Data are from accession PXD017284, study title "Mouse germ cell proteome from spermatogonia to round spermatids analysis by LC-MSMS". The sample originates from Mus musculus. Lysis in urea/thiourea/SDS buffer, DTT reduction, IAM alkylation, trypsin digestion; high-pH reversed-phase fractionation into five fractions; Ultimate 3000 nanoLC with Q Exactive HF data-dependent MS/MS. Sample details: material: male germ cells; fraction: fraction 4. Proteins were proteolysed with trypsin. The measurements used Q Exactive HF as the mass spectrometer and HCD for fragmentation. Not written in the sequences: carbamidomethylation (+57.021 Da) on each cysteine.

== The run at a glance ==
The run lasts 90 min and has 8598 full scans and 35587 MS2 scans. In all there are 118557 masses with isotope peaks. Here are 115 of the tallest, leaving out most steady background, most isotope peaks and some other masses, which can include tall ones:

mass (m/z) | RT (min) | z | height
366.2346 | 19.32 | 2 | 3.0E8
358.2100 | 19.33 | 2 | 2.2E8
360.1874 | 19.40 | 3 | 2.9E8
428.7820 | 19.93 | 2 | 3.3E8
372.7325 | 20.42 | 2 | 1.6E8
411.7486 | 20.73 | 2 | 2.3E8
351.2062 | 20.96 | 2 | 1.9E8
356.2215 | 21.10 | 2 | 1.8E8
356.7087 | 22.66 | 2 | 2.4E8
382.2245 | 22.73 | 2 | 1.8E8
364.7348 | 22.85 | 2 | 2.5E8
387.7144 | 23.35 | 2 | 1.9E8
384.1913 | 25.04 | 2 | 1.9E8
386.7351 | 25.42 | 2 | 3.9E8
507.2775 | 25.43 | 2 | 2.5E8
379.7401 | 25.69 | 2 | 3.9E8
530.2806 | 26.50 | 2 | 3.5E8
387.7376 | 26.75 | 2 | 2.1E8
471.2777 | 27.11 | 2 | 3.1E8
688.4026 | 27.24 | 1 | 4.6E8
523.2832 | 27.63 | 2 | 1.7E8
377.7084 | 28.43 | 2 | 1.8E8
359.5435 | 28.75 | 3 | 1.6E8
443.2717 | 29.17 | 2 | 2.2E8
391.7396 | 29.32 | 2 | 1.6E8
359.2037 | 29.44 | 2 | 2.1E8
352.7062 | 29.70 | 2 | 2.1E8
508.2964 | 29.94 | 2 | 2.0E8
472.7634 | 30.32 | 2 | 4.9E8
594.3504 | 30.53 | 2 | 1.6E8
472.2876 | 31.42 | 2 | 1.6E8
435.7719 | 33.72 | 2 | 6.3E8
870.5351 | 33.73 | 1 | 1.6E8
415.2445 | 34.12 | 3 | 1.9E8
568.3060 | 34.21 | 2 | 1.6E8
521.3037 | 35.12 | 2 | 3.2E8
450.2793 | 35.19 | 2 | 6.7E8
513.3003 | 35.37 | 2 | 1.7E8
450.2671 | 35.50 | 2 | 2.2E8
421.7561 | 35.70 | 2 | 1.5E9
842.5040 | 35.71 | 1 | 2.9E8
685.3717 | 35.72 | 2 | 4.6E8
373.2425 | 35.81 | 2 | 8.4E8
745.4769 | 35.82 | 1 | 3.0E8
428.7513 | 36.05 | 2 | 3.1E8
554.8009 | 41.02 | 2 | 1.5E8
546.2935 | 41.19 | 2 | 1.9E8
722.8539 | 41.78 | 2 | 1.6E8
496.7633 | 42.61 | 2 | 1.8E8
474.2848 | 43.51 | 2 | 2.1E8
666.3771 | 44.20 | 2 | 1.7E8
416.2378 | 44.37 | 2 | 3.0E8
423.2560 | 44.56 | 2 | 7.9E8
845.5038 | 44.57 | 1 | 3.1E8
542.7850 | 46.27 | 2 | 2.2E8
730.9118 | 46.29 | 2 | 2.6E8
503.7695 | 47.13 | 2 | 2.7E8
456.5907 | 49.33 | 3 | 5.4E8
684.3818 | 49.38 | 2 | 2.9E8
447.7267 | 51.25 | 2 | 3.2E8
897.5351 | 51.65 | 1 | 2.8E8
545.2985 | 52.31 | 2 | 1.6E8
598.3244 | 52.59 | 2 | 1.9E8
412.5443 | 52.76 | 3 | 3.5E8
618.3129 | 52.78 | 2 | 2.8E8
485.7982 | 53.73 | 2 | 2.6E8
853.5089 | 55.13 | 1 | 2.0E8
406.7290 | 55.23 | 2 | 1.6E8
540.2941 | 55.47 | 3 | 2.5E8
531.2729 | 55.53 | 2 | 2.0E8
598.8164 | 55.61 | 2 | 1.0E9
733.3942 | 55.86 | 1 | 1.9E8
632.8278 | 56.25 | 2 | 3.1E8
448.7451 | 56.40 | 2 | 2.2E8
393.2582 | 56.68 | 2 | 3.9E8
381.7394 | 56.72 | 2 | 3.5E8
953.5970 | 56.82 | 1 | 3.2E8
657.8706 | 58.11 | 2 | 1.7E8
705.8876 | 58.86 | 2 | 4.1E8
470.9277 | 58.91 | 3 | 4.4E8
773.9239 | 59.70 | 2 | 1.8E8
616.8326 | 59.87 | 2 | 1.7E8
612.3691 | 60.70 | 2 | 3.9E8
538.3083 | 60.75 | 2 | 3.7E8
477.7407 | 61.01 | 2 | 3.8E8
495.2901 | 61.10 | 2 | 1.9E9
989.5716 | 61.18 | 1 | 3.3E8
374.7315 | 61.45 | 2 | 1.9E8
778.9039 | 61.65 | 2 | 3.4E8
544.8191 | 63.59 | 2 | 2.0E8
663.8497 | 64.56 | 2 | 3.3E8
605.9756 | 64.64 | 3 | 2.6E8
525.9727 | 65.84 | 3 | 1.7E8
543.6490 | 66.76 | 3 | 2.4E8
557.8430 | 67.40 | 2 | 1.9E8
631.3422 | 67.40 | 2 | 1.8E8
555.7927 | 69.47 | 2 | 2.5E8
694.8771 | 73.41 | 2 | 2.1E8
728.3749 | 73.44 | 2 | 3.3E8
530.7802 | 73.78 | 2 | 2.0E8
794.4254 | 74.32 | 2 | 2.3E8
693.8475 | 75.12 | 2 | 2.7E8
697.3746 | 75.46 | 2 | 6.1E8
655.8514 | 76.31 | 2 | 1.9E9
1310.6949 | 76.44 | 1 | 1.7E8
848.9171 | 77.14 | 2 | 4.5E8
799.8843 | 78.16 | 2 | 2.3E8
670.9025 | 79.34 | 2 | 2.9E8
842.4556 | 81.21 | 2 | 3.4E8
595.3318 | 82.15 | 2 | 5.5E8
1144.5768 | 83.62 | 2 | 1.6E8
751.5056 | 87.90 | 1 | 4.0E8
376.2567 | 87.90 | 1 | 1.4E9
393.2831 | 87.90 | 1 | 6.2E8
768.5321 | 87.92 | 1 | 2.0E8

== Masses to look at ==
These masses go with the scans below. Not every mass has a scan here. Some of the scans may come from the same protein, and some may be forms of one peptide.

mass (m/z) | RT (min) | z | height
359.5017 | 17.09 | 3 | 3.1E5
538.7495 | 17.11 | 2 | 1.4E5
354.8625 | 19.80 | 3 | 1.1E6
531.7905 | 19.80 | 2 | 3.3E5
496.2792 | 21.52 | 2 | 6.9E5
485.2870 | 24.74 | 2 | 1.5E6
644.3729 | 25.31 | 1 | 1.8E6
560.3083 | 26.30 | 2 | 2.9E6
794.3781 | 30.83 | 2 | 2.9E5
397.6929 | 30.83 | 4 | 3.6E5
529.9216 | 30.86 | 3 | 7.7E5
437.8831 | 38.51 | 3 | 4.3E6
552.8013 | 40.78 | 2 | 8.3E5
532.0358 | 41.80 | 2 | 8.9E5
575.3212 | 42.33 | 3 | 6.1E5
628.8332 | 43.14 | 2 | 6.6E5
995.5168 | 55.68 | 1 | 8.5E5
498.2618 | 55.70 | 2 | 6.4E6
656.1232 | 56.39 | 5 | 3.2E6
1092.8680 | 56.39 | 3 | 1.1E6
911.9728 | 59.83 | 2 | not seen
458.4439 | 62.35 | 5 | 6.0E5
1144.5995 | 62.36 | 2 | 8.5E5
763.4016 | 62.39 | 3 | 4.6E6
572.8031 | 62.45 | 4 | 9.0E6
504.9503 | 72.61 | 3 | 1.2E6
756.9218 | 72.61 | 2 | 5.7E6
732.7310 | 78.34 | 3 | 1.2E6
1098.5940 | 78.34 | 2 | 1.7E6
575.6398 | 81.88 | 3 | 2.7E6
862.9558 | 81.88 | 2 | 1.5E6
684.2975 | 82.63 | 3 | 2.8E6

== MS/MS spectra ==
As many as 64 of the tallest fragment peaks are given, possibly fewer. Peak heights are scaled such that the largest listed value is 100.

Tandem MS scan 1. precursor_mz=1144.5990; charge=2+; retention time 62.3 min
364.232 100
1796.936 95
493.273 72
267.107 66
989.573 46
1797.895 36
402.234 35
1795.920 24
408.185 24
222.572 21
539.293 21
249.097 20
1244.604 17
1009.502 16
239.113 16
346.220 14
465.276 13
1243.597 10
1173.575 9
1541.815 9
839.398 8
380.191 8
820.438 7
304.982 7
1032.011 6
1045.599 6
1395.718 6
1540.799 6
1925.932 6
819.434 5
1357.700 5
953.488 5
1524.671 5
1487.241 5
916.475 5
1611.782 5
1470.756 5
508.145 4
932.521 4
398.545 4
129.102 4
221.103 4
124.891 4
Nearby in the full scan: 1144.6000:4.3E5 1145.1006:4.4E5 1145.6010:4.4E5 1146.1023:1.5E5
Putative peptide: LIHEPSAALLAYGIGQDHPTGK (confidence 0.90)
Annotated peaks: {"129.102": "y1-H2O", "239.113": "internal HE-CO", "249.097": "internal HE-H2O", "267.107": "internal HE", "346.220": "b3-H2O", "364.232": "b3", "380.191": "internal IHE", "402.234": "y4", "493.273": "b4", "539.293": "y5", "819.434": "b8", "839.398": "y8", "932.521": "b9", "1009.502": "y10", "1045.599": "b10", "1243.597": "y12", "1540.799": "y15", "1541.815": "y15+i", "1795.920": "y18"}

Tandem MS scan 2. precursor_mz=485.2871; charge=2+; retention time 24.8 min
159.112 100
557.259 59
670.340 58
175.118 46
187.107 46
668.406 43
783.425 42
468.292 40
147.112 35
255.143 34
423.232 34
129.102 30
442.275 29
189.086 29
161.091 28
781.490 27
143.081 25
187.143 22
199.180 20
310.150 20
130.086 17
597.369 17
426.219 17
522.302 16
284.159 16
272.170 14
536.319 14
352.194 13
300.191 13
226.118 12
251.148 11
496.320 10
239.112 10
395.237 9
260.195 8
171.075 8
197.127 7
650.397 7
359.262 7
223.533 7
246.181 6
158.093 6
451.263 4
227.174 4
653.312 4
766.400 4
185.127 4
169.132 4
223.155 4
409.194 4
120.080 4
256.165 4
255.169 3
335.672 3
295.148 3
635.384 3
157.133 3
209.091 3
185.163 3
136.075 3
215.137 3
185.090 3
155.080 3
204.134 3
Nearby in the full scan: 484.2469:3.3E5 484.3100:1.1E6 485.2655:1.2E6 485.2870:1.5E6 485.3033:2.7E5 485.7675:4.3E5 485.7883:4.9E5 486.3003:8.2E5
Putative peptide: STIATHLVK (confidence 0.99)
Annotated peaks: {"129.102": "y1-H2O", "130.086": "y1-NH3", "147.112": "y1", "161.091": "a2", "171.075": "b2-H2O", "189.086": "b2", "246.181": "y2", "284.159": "b3-H2O", "310.150": "internal ATH", "352.194": "internal THL", "359.262": "y3", "423.232": "internal IATH", "451.263": "internal THLV", "496.320": "y4", "597.369": "y5", "650.397": "y6-H2O", "668.406": "y6", "781.490": "y7"}

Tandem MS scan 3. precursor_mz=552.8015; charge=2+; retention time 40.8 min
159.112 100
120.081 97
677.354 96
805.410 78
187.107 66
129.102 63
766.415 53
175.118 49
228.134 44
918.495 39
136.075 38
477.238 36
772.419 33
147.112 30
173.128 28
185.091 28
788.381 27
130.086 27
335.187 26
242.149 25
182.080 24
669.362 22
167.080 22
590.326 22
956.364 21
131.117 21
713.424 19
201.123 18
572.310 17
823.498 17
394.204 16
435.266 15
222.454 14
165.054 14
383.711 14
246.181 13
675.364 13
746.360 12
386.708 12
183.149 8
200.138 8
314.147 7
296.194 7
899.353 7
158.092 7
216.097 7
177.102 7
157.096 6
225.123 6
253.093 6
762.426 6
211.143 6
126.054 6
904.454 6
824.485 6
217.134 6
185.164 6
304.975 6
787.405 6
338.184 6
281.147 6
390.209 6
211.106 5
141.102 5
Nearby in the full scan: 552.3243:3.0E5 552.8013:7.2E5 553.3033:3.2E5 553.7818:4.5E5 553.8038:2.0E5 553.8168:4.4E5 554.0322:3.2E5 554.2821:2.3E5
Putative peptide: SVIQSLSNTR (confidence 0.99)
Annotated peaks: {"158.092": "y1-NH3", "159.112": "a2", "175.118": "y1", "187.107": "b2", "390.209": "y3", "394.204": "y7-H2O²⁺", "477.238": "y4", "572.310": "y5-H2O", "590.326": "y5", "677.354": "y6", "787.405": "y7-H2O", "788.381": "y7-NH3", "805.410": "y7", "918.495": "y8"}

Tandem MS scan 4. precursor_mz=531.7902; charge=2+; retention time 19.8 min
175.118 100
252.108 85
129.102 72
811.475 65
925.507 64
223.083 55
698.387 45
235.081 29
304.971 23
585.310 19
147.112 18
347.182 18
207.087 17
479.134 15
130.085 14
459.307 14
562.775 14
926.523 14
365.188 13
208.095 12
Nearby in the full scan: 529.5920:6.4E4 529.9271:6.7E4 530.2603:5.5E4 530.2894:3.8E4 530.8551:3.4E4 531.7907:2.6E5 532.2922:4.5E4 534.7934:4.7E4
Putative peptide: HNLLSSHVR (confidence 0.99)
Annotated peaks: {"175.118": "y1", "235.081": "b2-NH3", "252.108": "b2", "347.182": "b3-H2O", "365.188": "b3", "585.310": "y5", "698.387": "y6", "811.475": "y7", "925.507": "y8"}

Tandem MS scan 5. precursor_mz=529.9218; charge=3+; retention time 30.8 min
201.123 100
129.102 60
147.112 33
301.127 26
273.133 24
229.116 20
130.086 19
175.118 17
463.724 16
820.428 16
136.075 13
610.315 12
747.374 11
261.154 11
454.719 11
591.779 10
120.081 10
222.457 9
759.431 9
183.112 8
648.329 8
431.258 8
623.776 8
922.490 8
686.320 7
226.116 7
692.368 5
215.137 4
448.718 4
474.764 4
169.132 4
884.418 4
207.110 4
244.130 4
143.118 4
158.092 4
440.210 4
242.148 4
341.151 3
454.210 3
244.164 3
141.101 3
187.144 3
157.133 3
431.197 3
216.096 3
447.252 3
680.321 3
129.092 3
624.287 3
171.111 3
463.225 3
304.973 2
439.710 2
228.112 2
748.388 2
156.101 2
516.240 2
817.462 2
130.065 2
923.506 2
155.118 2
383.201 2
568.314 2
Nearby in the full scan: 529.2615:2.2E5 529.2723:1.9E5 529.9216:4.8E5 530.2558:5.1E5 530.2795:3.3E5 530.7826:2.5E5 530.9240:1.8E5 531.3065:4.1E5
Putative peptide: DLLSQM(ox)HHYSGGVK (confidence 0.99)
Annotated peaks: {"129.102": "y1-H2O", "130.086": "y1-NH3", "136.075": "immonium Y", "147.112": "y1", "201.123": "a2", "229.116": "b2", "447.252": "y5", "516.240": "y9²⁺", "591.779": "y11-CH4SO²⁺", "610.315": "y6", "623.776": "y11²⁺", "680.321": "y12²⁺", "686.320": "b6-H2O", "747.374": "y7", "884.418": "y8"}

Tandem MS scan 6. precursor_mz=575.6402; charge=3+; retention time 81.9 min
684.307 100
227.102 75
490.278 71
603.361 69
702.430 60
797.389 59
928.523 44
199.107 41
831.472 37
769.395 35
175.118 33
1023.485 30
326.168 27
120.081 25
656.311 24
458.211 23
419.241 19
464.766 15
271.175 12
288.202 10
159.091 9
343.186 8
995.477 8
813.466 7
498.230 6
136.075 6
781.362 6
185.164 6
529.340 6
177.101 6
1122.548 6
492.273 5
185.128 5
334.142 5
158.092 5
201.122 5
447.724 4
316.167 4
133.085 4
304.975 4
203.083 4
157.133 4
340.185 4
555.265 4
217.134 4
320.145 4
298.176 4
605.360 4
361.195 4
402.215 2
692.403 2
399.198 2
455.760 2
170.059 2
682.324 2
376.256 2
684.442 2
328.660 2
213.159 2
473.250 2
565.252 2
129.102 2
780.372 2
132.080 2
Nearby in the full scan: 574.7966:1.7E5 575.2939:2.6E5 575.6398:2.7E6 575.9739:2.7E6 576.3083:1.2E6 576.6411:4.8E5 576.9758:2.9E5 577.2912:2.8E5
Putative peptide: WRDPELPEVLAMLR (confidence 0.99)
Annotated peaks: {"157.133": "internal LA-CO", "158.092": "y1-NH3", "159.091": "immonium W", "175.118": "y1", "185.128": "internal LA", "185.164": "internal VL-CO", "199.107": "internal PE-CO", "203.083": "internal AM", "213.159": "internal VL", "227.102": "internal PE", "271.175": "y2-NH3", "288.202": "y2", "316.167": "internal LAM", "326.168": "internal PEV", "334.142": "b5-NH3²⁺", "340.185": "internal PEL", "343.186": "b2", "399.198": "b6²⁺", "402.215": "y3-NH3", "419.241": "y3", "447.724": "b7²⁺", "455.760": "y8-H2O²⁺", "458.211": "b3", "464.766": "y8²⁺", "473.250": "y4-NH3", "490.278": "y4", "498.230": "internal RDPE", "555.265": "b4", "603.361": "y5", "656.311": "a5", "684.307": "b5", "702.430": "y6", "769.395": "a6", "797.389": "b6", "813.466": "y7-H2O", "831.472": "y7", "928.523": "y8", "1023.485": "b8", "1122.548": "b9"}

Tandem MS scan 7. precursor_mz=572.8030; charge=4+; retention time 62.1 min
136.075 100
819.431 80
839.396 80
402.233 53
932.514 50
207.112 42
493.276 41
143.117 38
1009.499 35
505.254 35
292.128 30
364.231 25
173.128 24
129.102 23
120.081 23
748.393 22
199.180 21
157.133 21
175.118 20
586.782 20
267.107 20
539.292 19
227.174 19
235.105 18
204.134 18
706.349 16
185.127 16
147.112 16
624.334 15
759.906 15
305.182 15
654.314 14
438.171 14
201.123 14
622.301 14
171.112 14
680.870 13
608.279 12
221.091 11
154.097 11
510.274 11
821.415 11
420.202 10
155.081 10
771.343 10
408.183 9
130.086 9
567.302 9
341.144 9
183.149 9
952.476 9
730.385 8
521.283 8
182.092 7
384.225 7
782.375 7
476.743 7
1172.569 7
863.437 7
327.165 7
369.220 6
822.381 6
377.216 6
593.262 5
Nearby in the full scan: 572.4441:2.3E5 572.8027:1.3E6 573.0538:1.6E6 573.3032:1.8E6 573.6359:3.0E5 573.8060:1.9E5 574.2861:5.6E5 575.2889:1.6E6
The same neutral mass as scan 1, at another charge and at about the same time. Recurring here: that scan's b3, b4, b8, b9, y4, y5, y8 and y10.
Putative peptide: LIHEPSAALLAYGIGQDHPTGK (confidence 0.99)
Annotated peaks: {"129.102": "y1-H2O", "130.086": "y1-NH3", "136.075": "immonium Y", "143.117": "internal GI-CO", "147.112": "y1", "157.133": "internal AL-CO", "171.112": "internal GI", "185.127": "internal AL", "199.180": "a2", "204.134": "y2", "207.112": "internal AY-CO", "221.091": "internal YG", "227.174": "b2", "235.105": "internal AY", "267.107": "internal HE", "292.128": "internal AYG", "305.182": "y3", "327.165": "internal PSAA", "364.231": "b3", "384.225": "y4-H2O", "402.233": "y4", "420.202": "y8²⁺", "438.171": "internal GQDH", "476.743": "y9²⁺", "493.276": "b4", "505.254": "y10²⁺", "521.283": "y5-H2O", "539.292": "y5", "586.782": "y11²⁺", "622.301": "y12²⁺", "654.314": "y6", "730.385": "b7-H2O", "748.393": "b7", "782.375": "y7", "819.431": "b8", "839.396": "y8", "932.514": "b9", "952.476": "y9", "1009.499": "y10", "1172.569": "y11"}

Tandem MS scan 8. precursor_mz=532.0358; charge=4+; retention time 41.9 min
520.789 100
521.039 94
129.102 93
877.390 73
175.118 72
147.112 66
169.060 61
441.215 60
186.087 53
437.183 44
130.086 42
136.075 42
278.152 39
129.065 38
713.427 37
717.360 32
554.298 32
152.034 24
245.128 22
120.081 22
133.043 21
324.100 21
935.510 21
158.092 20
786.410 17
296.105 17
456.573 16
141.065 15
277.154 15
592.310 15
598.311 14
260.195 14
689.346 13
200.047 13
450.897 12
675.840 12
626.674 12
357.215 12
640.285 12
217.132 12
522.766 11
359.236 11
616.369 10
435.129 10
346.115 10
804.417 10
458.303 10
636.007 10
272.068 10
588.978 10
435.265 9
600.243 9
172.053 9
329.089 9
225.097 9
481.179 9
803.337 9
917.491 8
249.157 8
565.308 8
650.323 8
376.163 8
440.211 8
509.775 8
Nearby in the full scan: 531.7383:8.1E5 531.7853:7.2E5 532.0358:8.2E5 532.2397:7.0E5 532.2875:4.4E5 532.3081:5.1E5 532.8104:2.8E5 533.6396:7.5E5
Putative peptide: no confident match

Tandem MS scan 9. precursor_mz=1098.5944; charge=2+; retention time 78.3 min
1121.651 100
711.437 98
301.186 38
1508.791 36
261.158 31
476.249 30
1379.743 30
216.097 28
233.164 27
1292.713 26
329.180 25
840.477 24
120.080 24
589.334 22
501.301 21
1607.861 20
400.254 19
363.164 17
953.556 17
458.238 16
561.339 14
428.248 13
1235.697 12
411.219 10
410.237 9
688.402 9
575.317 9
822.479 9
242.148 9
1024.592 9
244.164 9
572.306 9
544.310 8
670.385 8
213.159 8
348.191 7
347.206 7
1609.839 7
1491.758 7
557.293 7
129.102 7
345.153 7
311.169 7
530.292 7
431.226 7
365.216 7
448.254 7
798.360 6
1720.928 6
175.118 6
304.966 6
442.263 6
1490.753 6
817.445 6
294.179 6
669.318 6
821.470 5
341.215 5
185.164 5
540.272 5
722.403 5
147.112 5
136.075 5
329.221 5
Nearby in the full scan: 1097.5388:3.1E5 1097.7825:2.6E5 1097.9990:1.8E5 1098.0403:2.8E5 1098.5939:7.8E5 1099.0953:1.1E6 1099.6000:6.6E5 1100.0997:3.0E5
Putative peptide: LFSQLVESGNPALEPLTVGPK (confidence 0.99)
Annotated peaks: {"120.080": "immonium F", "129.102": "y1-H2O", "147.112": "y1", "185.164": "internal LV-CO", "213.159": "internal LV", "216.097": "internal SQ", "233.164": "a2", "242.148": "internal QL", "244.164": "y2", "261.158": "b2", "301.186": "y3", "311.169": "internal SQL-H2O", "329.180": "internal SQL", "341.215": "internal QLV", "345.153": "internal FSQ-H2O", "348.191": "b3", "363.164": "internal FSQ", "400.254": "y4", "411.219": "internal PALE", "428.248": "internal SQLV", "448.254": "a4", "458.238": "b4-H2O", "476.249": "b4", "501.301": "y5", "561.339": "a5", "572.306": "b5-NH3", "589.334": "b5", "670.385": "b6-H2O", "688.402": "b6", "711.437": "y7", "817.445": "b7", "822.479": "y8-H2O", "840.477": "y8", "953.556": "y9", "1024.592": "y10", "1121.651": "y11", "1235.697": "y12", "1292.713": "y13", "1379.743": "y14", "1491.758": "y15-NH3", "1508.791": "y15", "1607.861": "y16", "1720.928": "y17"}

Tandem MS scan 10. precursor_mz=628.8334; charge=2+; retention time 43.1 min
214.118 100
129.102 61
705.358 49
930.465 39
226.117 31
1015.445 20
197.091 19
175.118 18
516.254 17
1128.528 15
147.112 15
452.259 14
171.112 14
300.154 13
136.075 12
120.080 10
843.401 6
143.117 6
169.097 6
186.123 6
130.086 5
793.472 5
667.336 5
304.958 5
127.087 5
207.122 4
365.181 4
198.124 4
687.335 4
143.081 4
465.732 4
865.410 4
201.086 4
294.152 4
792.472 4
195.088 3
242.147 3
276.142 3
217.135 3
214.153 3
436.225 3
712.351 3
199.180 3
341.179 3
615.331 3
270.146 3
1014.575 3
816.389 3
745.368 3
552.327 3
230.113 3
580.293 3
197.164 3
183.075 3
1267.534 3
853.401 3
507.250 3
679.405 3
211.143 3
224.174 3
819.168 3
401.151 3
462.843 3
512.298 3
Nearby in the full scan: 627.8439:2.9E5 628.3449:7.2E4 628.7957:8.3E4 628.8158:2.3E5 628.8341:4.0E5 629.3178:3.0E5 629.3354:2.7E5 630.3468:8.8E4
Putative peptide: VNIPQPTAASMK (confidence 0.99)
Annotated peaks: {"129.102": "y1-H2O", "130.086": "y1-NH3", "143.081": "internal AA", "147.112": "y1", "186.123": "a2", "197.091": "b2-NH3", "198.124": "internal PQ-CO", "211.143": "internal IP", "214.118": "b2", "226.117": "internal PQ", "230.113": "internal AAS", "270.146": "internal PTA", "341.179": "internal PTAA", "365.181": "y3", "436.225": "y4", "465.732": "y9²⁺", "507.250": "y5", "687.335": "y7-H2O", "705.358": "y7", "816.389": "y8-NH3", "930.465": "y9"}

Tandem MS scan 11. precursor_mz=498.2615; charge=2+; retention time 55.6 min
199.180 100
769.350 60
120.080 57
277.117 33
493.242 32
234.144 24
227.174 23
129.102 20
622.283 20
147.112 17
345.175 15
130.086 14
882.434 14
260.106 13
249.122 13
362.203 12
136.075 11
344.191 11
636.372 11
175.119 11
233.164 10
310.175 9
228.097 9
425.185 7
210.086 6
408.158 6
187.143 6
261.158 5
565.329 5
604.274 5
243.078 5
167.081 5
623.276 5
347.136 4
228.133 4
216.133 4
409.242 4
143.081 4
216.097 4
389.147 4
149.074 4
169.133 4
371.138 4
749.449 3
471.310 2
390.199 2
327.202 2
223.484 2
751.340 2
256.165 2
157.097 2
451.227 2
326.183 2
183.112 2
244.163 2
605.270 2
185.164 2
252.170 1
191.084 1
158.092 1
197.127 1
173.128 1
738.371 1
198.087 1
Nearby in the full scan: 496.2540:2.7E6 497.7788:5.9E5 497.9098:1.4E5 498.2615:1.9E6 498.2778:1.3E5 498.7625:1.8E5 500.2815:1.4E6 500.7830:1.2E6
Putative peptide: LLFEMQSK (confidence 0.99)
Annotated peaks: {"120.080": "immonium F", "129.102": "y1-H2O", "130.086": "y1-NH3", "147.112": "y1", "198.087": "internal QS-H2O", "199.180": "a2", "216.097": "internal QS", "216.133": "y2-H2O", "227.174": "b2", "233.164": "internal LF-CO", "234.144": "y2", "249.122": "internal FE-CO", "260.106": "internal MQ", "261.158": "internal LF", "277.117": "internal FE", "344.191": "y3-H2O", "345.175": "y3-NH3", "347.136": "internal MQS", "362.203": "y3", "371.138": "internal EMQ-H2O", "389.147": "internal EMQ", "390.199": "internal LFE", "408.158": "internal FEM", "493.242": "y4", "604.274": "y5-H2O", "622.283": "y5", "751.340": "y6-H2O", "769.350": "y6", "882.434": "y7"}

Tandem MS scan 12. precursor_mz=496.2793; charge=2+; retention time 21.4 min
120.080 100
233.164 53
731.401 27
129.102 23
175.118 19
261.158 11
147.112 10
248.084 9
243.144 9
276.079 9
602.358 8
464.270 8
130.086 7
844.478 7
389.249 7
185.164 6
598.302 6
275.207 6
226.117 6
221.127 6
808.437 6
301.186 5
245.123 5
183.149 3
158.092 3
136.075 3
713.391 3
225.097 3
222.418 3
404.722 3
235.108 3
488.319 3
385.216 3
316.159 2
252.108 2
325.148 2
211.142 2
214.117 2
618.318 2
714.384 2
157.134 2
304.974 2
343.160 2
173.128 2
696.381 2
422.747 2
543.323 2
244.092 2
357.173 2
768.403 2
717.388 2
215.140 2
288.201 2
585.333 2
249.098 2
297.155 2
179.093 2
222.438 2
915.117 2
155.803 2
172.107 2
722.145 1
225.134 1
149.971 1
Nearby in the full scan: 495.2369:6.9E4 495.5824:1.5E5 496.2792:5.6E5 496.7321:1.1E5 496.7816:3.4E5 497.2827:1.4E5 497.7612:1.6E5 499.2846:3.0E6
Putative peptide: FLENVNKK (confidence 0.99)
Annotated peaks: {"120.080": "immonium F", "129.102": "y1-H2O", "130.086": "y1-NH3", "147.112": "y1", "214.117": "internal NV", "233.164": "a2", "243.144": "internal NK", "244.092": "internal EN", "261.158": "b2", "275.207": "y2", "325.148": "internal ENV-H2O", "343.160": "internal ENV", "357.173": "internal LEN", "389.249": "y3", "422.747": "y7²⁺", "488.319": "y4", "585.333": "y5-NH3", "602.358": "y5", "713.391": "y6-H2O", "714.384": "y6-NH3", "731.401": "y6", "844.478": "y7"}

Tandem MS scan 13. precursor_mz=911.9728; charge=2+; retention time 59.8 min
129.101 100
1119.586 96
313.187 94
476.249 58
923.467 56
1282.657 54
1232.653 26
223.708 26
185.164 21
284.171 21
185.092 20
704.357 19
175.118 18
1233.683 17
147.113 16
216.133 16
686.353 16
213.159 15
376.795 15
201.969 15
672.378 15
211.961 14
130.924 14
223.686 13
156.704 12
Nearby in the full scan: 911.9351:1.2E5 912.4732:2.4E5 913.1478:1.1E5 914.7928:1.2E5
Putative peptide: LDPSKYPVPENWLHK (confidence 0.90)
Annotated peaks: {"129.101": "y1-H2O", "147.113": "y1", "284.171": "y2", "313.187": "internal PSK", "476.249": "internal PSKY", "686.353": "b6-H2O", "704.357": "b6", "923.467": "y7", "1119.586": "y9", "1282.657": "y10"}

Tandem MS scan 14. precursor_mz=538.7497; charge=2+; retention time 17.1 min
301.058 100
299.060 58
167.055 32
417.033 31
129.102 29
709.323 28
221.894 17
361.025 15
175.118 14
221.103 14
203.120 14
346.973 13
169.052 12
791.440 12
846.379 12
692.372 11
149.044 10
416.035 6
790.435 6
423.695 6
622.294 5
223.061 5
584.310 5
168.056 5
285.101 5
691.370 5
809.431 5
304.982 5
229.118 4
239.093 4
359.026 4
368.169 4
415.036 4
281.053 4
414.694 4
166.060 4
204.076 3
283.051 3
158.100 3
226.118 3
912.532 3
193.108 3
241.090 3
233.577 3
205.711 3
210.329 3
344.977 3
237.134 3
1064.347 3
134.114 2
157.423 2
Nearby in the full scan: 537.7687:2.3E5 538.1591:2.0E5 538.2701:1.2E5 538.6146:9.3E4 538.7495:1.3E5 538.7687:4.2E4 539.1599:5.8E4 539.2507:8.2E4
Putative peptide: MVHSCLSSR (confidence 0.99)
Annotated peaks: {"175.118": "y1", "203.120": "a2", "368.169": "b3", "414.694": "y7-H2O²⁺", "423.695": "y7²⁺", "622.294": "y5", "709.323": "y6", "846.379": "y7"}

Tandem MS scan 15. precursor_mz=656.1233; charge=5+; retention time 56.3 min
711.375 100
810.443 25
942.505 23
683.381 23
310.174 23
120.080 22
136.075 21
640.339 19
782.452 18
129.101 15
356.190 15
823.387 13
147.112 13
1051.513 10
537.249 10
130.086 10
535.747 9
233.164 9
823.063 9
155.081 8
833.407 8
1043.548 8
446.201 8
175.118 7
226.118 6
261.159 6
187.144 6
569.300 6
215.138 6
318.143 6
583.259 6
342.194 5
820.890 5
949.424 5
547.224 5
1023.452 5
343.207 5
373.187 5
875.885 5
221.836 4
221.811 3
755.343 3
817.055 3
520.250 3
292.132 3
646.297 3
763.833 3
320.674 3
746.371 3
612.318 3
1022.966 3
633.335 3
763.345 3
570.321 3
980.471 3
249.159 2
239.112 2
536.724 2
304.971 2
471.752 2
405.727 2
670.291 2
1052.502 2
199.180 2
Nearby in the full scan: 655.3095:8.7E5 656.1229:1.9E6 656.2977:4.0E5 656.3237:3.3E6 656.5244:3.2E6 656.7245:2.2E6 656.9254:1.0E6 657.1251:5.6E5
Putative peptide: VSRPEAAVPGYQHSSESVNTHTPQFFIYK (confidence 0.90)
Annotated peaks: {"120.080": "immonium F", "129.101": "y1-H2O", "130.086": "y1-NH3", "136.075": "immonium Y", "147.112": "y1", "155.081": "internal PG", "226.118": "internal PQ", "233.164": "internal FI-CO", "239.112": "internal TH", "261.159": "internal FI", "310.174": "y2", "318.143": "internal PGY", "320.674": "b6²⁺", "343.207": "b3", "356.190": "b7²⁺", "373.187": "internal PQF", "405.727": "b8²⁺", "446.201": "internal PGYQ", "471.752": "y7²⁺", "520.250": "internal PQFF", "569.300": "b5", "570.321": "y4", "583.259": "internal PGYQH", "633.335": "internal PQFFI", "640.339": "b6", "670.291": "internal PGYQHS", "683.381": "a7", "711.375": "b7", "782.452": "a8", "810.443": "b8", "823.063": "y21³⁺", "942.505": "y7", "1043.548": "y8"}

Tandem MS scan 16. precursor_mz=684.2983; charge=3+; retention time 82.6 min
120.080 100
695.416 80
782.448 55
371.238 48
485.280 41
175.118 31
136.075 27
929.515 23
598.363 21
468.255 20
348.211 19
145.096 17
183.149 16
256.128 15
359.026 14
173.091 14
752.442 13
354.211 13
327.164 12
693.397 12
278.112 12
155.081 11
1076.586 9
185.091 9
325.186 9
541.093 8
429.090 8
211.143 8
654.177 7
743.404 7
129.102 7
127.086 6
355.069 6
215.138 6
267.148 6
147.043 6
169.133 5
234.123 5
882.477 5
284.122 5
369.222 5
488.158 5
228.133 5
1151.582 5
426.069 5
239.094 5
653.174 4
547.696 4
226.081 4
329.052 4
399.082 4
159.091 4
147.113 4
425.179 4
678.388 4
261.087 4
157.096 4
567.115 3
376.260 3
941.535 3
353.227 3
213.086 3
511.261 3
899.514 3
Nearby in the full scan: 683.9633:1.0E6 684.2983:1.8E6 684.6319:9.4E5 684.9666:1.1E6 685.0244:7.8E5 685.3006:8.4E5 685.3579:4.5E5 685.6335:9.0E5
Putative peptide: unassigned

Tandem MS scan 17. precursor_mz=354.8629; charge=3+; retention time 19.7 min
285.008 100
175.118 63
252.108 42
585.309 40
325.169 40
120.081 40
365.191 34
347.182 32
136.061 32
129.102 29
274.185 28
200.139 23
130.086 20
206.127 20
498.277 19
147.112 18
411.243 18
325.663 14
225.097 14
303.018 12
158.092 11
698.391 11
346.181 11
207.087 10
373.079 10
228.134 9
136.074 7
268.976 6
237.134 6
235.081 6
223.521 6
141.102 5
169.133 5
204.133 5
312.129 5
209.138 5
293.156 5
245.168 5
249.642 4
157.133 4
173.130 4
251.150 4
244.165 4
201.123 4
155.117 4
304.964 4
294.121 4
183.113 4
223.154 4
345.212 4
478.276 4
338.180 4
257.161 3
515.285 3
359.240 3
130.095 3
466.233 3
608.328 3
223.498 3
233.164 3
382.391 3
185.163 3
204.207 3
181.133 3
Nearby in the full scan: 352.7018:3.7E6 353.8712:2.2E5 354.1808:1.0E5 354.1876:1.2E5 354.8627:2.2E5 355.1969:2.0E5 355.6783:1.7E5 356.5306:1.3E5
The same neutral mass as scan 4, at another charge and at about the same time. The peaks in common include scan 4's b2, b3, y1, y5 and y6.
Putative peptide: HNLLSSHVR (confidence 0.99)
Annotated peaks: {"158.092": "y1-NH3", "175.118": "y1", "206.127": "y3²⁺", "235.081": "b2-NH3", "249.642": "y4²⁺", "252.108": "b2", "257.161": "y2-NH3", "274.185": "y2", "293.156": "y5²⁺", "312.129": "internal SSH", "347.182": "b3-H2O", "365.191": "b3", "411.243": "y3", "478.276": "b4", "498.277": "y4", "585.309": "y5", "698.391": "y6"}

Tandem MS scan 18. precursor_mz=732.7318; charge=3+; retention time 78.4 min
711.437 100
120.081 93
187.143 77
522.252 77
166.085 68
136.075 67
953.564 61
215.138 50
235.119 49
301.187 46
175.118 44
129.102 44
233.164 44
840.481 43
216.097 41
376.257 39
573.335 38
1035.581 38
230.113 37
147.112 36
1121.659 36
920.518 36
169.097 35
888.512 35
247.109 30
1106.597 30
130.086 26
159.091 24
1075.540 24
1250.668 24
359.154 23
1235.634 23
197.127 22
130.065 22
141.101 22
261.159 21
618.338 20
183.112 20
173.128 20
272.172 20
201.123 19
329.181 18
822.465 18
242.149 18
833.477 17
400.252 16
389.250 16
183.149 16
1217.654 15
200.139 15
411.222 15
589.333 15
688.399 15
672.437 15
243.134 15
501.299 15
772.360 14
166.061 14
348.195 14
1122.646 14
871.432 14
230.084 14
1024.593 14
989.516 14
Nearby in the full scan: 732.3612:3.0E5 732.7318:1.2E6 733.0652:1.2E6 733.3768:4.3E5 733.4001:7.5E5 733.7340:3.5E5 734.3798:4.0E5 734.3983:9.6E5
Same neutral mass as scan 9, in a different charge state and at about the same time. The peaks in common include that scan's y3, y4, y5, y7, y8, y9, y10 and y11.
Putative peptide: LFSQLVESGNPALEPLTVGPK (confidence 0.99)
Annotated peaks: {"120.081": "immonium F", "129.102": "y1-H2O", "130.086": "y1-NH3", "147.112": "y1", "233.164": "a2", "242.149": "y5-H2O²⁺", "261.159": "b2", "301.187": "y3", "329.181": "internal SQL", "348.195": "b3", "400.252": "y4", "411.222": "internal PALE", "501.299": "y5", "589.333": "b5", "688.399": "b6", "711.437": "y7", "822.465": "y8-H2O", "840.481": "y8", "953.564": "y9", "1024.593": "y10", "1075.540": "b10", "1121.659": "y11"}

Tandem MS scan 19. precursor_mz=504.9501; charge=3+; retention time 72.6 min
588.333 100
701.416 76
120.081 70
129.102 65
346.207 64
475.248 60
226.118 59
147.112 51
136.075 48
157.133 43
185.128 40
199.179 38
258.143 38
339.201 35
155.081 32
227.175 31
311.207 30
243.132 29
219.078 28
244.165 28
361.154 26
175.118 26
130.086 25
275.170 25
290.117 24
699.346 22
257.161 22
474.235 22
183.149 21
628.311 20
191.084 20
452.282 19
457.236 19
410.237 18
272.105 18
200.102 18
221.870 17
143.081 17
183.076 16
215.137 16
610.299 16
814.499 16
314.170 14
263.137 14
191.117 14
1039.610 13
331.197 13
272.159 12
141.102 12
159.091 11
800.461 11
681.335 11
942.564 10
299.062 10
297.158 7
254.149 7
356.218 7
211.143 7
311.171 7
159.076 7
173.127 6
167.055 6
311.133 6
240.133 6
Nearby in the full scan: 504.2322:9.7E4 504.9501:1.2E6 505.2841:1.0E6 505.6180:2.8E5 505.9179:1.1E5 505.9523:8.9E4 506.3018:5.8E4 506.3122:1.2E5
Putative peptide: IASMAPGALLLEAQK (confidence 0.99)
Annotated peaks: {"129.102": "y1-H2O", "130.086": "y1-NH3", "147.112": "y1", "155.081": "internal PG", "157.133": "a2", "159.076": "internal AS", "185.128": "b2", "191.084": "internal SM-CO", "199.179": "internal LL-CO", "200.102": "internal AQ", "215.137": "internal LE-CO", "219.078": "internal SM", "226.118": "internal APG", "227.175": "internal LL", "243.132": "internal LE", "244.165": "a3", "254.149": "b3-H2O", "257.161": "y2-H2O", "258.143": "y2-NH3", "272.105": "internal ASM-H2O", "272.159": "b3", "275.170": "y2", "290.117": "internal ASM", "314.170": "internal LEA", "339.201": "internal PGAL", "346.207": "y3", "356.218": "internal LLE", "361.154": "internal ASMA", "452.282": "internal PGALL", "457.236": "y4-H2O", "474.235": "b5", "475.248": "y4", "588.333": "y5", "610.299": "b7-H2O", "628.311": "b7", "681.335": "b8-H2O", "699.346": "b8", "701.416": "y6", "814.499": "y7", "942.564": "y9", "1039.610": "y10"}

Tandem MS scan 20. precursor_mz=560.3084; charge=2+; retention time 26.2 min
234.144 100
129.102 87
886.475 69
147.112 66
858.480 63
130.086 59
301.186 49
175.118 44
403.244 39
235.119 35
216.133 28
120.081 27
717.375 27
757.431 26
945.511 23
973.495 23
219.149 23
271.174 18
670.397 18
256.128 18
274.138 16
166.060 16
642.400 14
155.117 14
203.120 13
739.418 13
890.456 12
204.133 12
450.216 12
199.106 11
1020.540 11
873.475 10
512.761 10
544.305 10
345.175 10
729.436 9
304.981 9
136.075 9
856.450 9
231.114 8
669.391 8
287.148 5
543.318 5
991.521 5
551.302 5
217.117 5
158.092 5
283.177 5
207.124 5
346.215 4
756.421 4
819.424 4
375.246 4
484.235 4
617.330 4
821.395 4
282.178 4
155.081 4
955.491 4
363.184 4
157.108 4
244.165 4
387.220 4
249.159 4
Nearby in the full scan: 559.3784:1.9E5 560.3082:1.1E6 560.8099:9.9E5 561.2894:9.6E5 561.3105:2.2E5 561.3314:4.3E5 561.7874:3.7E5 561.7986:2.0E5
Putative peptide: VFRPGLSESK (confidence 0.99)
Annotated peaks: {"120.081": "immonium F", "129.102": "y1-H2O", "130.086": "y1-NH3", "147.112": "y1", "155.081": "internal PG", "216.133": "y2-H2O", "217.117": "y2-NH3", "219.149": "a2", "234.144": "y2", "345.175": "y3-H2O", "363.184": "y3", "375.246": "a3", "403.244": "b3", "450.216": "y4", "484.235": "internal PGLSE", "551.302": "precursor-H2O²⁺", "642.400": "a6", "670.397": "b6", "717.375": "y7", "729.436": "a7", "739.418": "b7-H2O", "757.431": "b7", "856.450": "y8-NH3", "858.480": "a8", "873.475": "y8", "886.475": "b8", "945.511": "a9", "955.491": "b9-H2O", "973.495": "b9", "1020.540": "y9"}

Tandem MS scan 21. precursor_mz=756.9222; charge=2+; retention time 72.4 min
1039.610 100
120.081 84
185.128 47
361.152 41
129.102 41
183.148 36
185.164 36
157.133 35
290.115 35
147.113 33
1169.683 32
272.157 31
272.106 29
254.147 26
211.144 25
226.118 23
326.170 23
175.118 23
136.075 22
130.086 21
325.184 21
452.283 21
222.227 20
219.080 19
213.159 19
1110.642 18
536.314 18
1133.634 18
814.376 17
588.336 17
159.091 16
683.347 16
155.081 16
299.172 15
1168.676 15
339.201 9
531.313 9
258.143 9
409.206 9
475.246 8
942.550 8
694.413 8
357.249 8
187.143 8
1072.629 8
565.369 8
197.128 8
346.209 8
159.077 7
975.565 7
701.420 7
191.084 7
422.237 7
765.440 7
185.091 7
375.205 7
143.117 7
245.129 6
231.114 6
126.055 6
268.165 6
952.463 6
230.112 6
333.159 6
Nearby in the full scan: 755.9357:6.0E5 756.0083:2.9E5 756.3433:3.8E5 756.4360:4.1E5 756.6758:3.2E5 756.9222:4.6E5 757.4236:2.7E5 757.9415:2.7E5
Same neutral mass as scan 19, at another charge and at about the same time. Shared peaks include scan 19's b3, y1, y3, y4, y5, y6, y9 and y10.
Putative peptide: IASMAPGALLLEAQK (confidence 0.99)
Annotated peaks: {"129.102": "y1-H2O", "130.086": "y1-NH3", "147.113": "y1", "157.133": "a2", "185.128": "b2", "226.118": "internal APG", "254.147": "b3-H2O", "258.143": "y2-NH3", "272.106": "internal ASM-H2O", "272.157": "b3", "290.115": "internal ASM", "339.201": "internal PGAL", "346.209": "y3", "361.152": "internal ASMA", "452.283": "internal PGALL", "475.246": "y4", "565.369": "internal PGALLL", "588.336": "y5", "701.420": "y6", "942.550": "y9", "1039.610": "y10", "1110.642": "y11"}

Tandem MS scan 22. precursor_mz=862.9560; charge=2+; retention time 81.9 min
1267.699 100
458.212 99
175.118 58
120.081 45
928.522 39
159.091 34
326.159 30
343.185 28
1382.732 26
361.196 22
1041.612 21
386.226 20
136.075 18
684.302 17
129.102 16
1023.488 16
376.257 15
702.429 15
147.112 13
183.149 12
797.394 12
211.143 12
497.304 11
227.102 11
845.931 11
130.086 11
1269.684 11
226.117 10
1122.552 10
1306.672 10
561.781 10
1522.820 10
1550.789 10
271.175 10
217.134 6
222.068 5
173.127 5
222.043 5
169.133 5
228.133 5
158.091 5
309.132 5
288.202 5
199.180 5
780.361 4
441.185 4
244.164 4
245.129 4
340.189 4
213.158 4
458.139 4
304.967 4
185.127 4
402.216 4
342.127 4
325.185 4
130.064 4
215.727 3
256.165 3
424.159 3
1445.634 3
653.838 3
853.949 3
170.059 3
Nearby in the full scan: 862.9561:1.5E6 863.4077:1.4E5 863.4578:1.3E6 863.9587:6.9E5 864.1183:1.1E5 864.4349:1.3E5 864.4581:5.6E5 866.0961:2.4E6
The same neutral mass as scan 6, at another charge and at about the same time. Recurring here: that scan's b5, b6, b8, b9, y1, y2, y6 and y8.
Putative peptide: WRDPELPEVLAMLR (confidence 0.99)
Annotated peaks: {"158.091": "y1-NH3", "159.091": "immonium W", "175.118": "y1", "183.149": "internal LP-CO", "185.127": "internal LA", "211.143": "internal LP", "213.158": "internal VL", "217.134": "internal ML-CO", "227.102": "internal PE", "245.129": "internal ML", "271.175": "y2-NH3", "288.202": "y2", "326.159": "b2-NH3", "342.127": "internal DPE", "343.185": "b2", "402.216": "y3-NH3", "441.185": "b3-NH3", "458.212": "b3", "561.781": "b9²⁺", "653.838": "b11²⁺", "684.302": "b5", "702.429": "y6", "780.361": "b6-NH3", "797.394": "b6", "853.949": "precursor-H2O²⁺", "928.522": "y8", "1023.488": "b8", "1041.612": "y9", "1122.552": "b9", "1267.699": "y11", "1306.672": "b11", "1382.732": "y12", "1550.789": "b13"}

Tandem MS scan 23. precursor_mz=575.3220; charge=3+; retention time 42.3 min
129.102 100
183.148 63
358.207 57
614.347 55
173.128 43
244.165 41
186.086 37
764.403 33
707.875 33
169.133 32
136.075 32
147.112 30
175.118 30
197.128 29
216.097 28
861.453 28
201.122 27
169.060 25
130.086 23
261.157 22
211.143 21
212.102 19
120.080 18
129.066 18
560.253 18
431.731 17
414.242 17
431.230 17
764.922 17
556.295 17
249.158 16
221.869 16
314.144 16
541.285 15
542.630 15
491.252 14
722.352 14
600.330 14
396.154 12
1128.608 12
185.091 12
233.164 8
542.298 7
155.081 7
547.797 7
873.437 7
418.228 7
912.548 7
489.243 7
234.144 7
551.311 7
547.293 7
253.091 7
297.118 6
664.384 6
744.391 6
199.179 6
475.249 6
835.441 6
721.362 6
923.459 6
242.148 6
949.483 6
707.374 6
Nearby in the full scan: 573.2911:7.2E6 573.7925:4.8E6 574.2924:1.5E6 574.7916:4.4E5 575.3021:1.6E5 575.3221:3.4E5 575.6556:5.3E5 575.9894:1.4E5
Putative peptide: VPLSQATDGLKPVSSPK (confidence 0.99)
Annotated peaks: {"129.102": "y1-H2O", "130.086": "y1-NH3", "147.112": "y1", "169.133": "a2", "197.128": "b2", "244.165": "y2", "418.228": "y4", "542.298": "y16³⁺", "547.293": "b11-NH3²⁺", "547.797": "b11-NH3²⁺+i", "556.295": "y11-NH3²⁺", "600.330": "y12²⁺", "614.347": "y6", "707.875": "y14²⁺", "912.548": "y9"}

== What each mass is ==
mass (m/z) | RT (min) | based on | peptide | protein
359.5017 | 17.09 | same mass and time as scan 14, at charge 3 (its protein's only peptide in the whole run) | MVHSCLSSR | Prr14l (rests on one peptide)
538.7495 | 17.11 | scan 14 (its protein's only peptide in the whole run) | MVHSCLSSR | Prr14l (rests on one peptide)
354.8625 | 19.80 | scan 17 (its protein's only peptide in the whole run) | HNLLSSHVR | Trmt112 (rests on one peptide)
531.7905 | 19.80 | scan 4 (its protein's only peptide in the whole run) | HNLLSSHVR | Trmt112 (rests on one peptide)
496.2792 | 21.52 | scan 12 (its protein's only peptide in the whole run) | FLENVNKK | Prr12 (rests on one peptide)
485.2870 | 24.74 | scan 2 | STIATHLVK | Eef1e1
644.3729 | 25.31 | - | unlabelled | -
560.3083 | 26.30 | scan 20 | VFRPGLSESK | Hspa13
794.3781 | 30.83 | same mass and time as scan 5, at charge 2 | DLLSQM(ox)HHYSGGVK | Tex10
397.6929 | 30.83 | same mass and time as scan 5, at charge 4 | DLLSQM(ox)HHYSGGVK | Tex10
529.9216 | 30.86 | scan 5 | DLLSQM(ox)HHYSGGVK | Tex10
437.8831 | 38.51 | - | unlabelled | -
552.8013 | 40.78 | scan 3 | SVIQSLSNTR | Usp19
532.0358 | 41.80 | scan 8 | unlabelled | -
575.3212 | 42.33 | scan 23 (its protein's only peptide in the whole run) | VPLSQATDGLKPVSSPK | Ttll4 (rests on one peptide)
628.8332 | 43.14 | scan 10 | VNIPQPTAASMK | Gatad2a
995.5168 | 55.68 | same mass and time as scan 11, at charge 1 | LLFEMQSK | Optn
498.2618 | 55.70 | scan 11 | LLFEMQSK | Optn
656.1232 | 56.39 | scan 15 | VSRPEAAVPGYQHSSESVNTHTPQFFIYK | Usp19
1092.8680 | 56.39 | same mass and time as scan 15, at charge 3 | VSRPEAAVPGYQHSSESVNTHTPQFFIYK | Usp19
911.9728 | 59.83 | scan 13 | LDPSKYPVPENWLHK | Fen1
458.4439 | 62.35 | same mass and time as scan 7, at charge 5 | LIHEPSAALLAYGIGQDHPTGK | Hspa14
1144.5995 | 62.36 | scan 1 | LIHEPSAALLAYGIGQDHPTGK | Hspa14
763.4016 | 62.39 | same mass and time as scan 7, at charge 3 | LIHEPSAALLAYGIGQDHPTGK | Hspa14
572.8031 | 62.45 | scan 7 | LIHEPSAALLAYGIGQDHPTGK | Hspa14
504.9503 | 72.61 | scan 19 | IASMAPGALLLEAQK | Vps16
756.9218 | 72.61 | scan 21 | IASMAPGALLLEAQK | Vps16
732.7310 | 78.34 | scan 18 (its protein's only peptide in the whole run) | LFSQLVESGNPALEPLTVGPK | Ggnbp2 (rests on one peptide)
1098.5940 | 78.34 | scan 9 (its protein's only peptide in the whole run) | LFSQLVESGNPALEPLTVGPK | Ggnbp2 (rests on one peptide)
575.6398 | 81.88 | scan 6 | WRDPELPEVLAMLR | Arvcf
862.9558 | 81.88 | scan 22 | WRDPELPEVLAMLR | Arvcf
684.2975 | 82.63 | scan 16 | unlabelled | -

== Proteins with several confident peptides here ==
- Scans 3 and 15: 2 peptides of Ubiquitin carboxyl-terminal hydrolase 19 (Usp19, Q3UJD6). These scans cover residues 552-561 and 1007-1035 of its 1360 residues.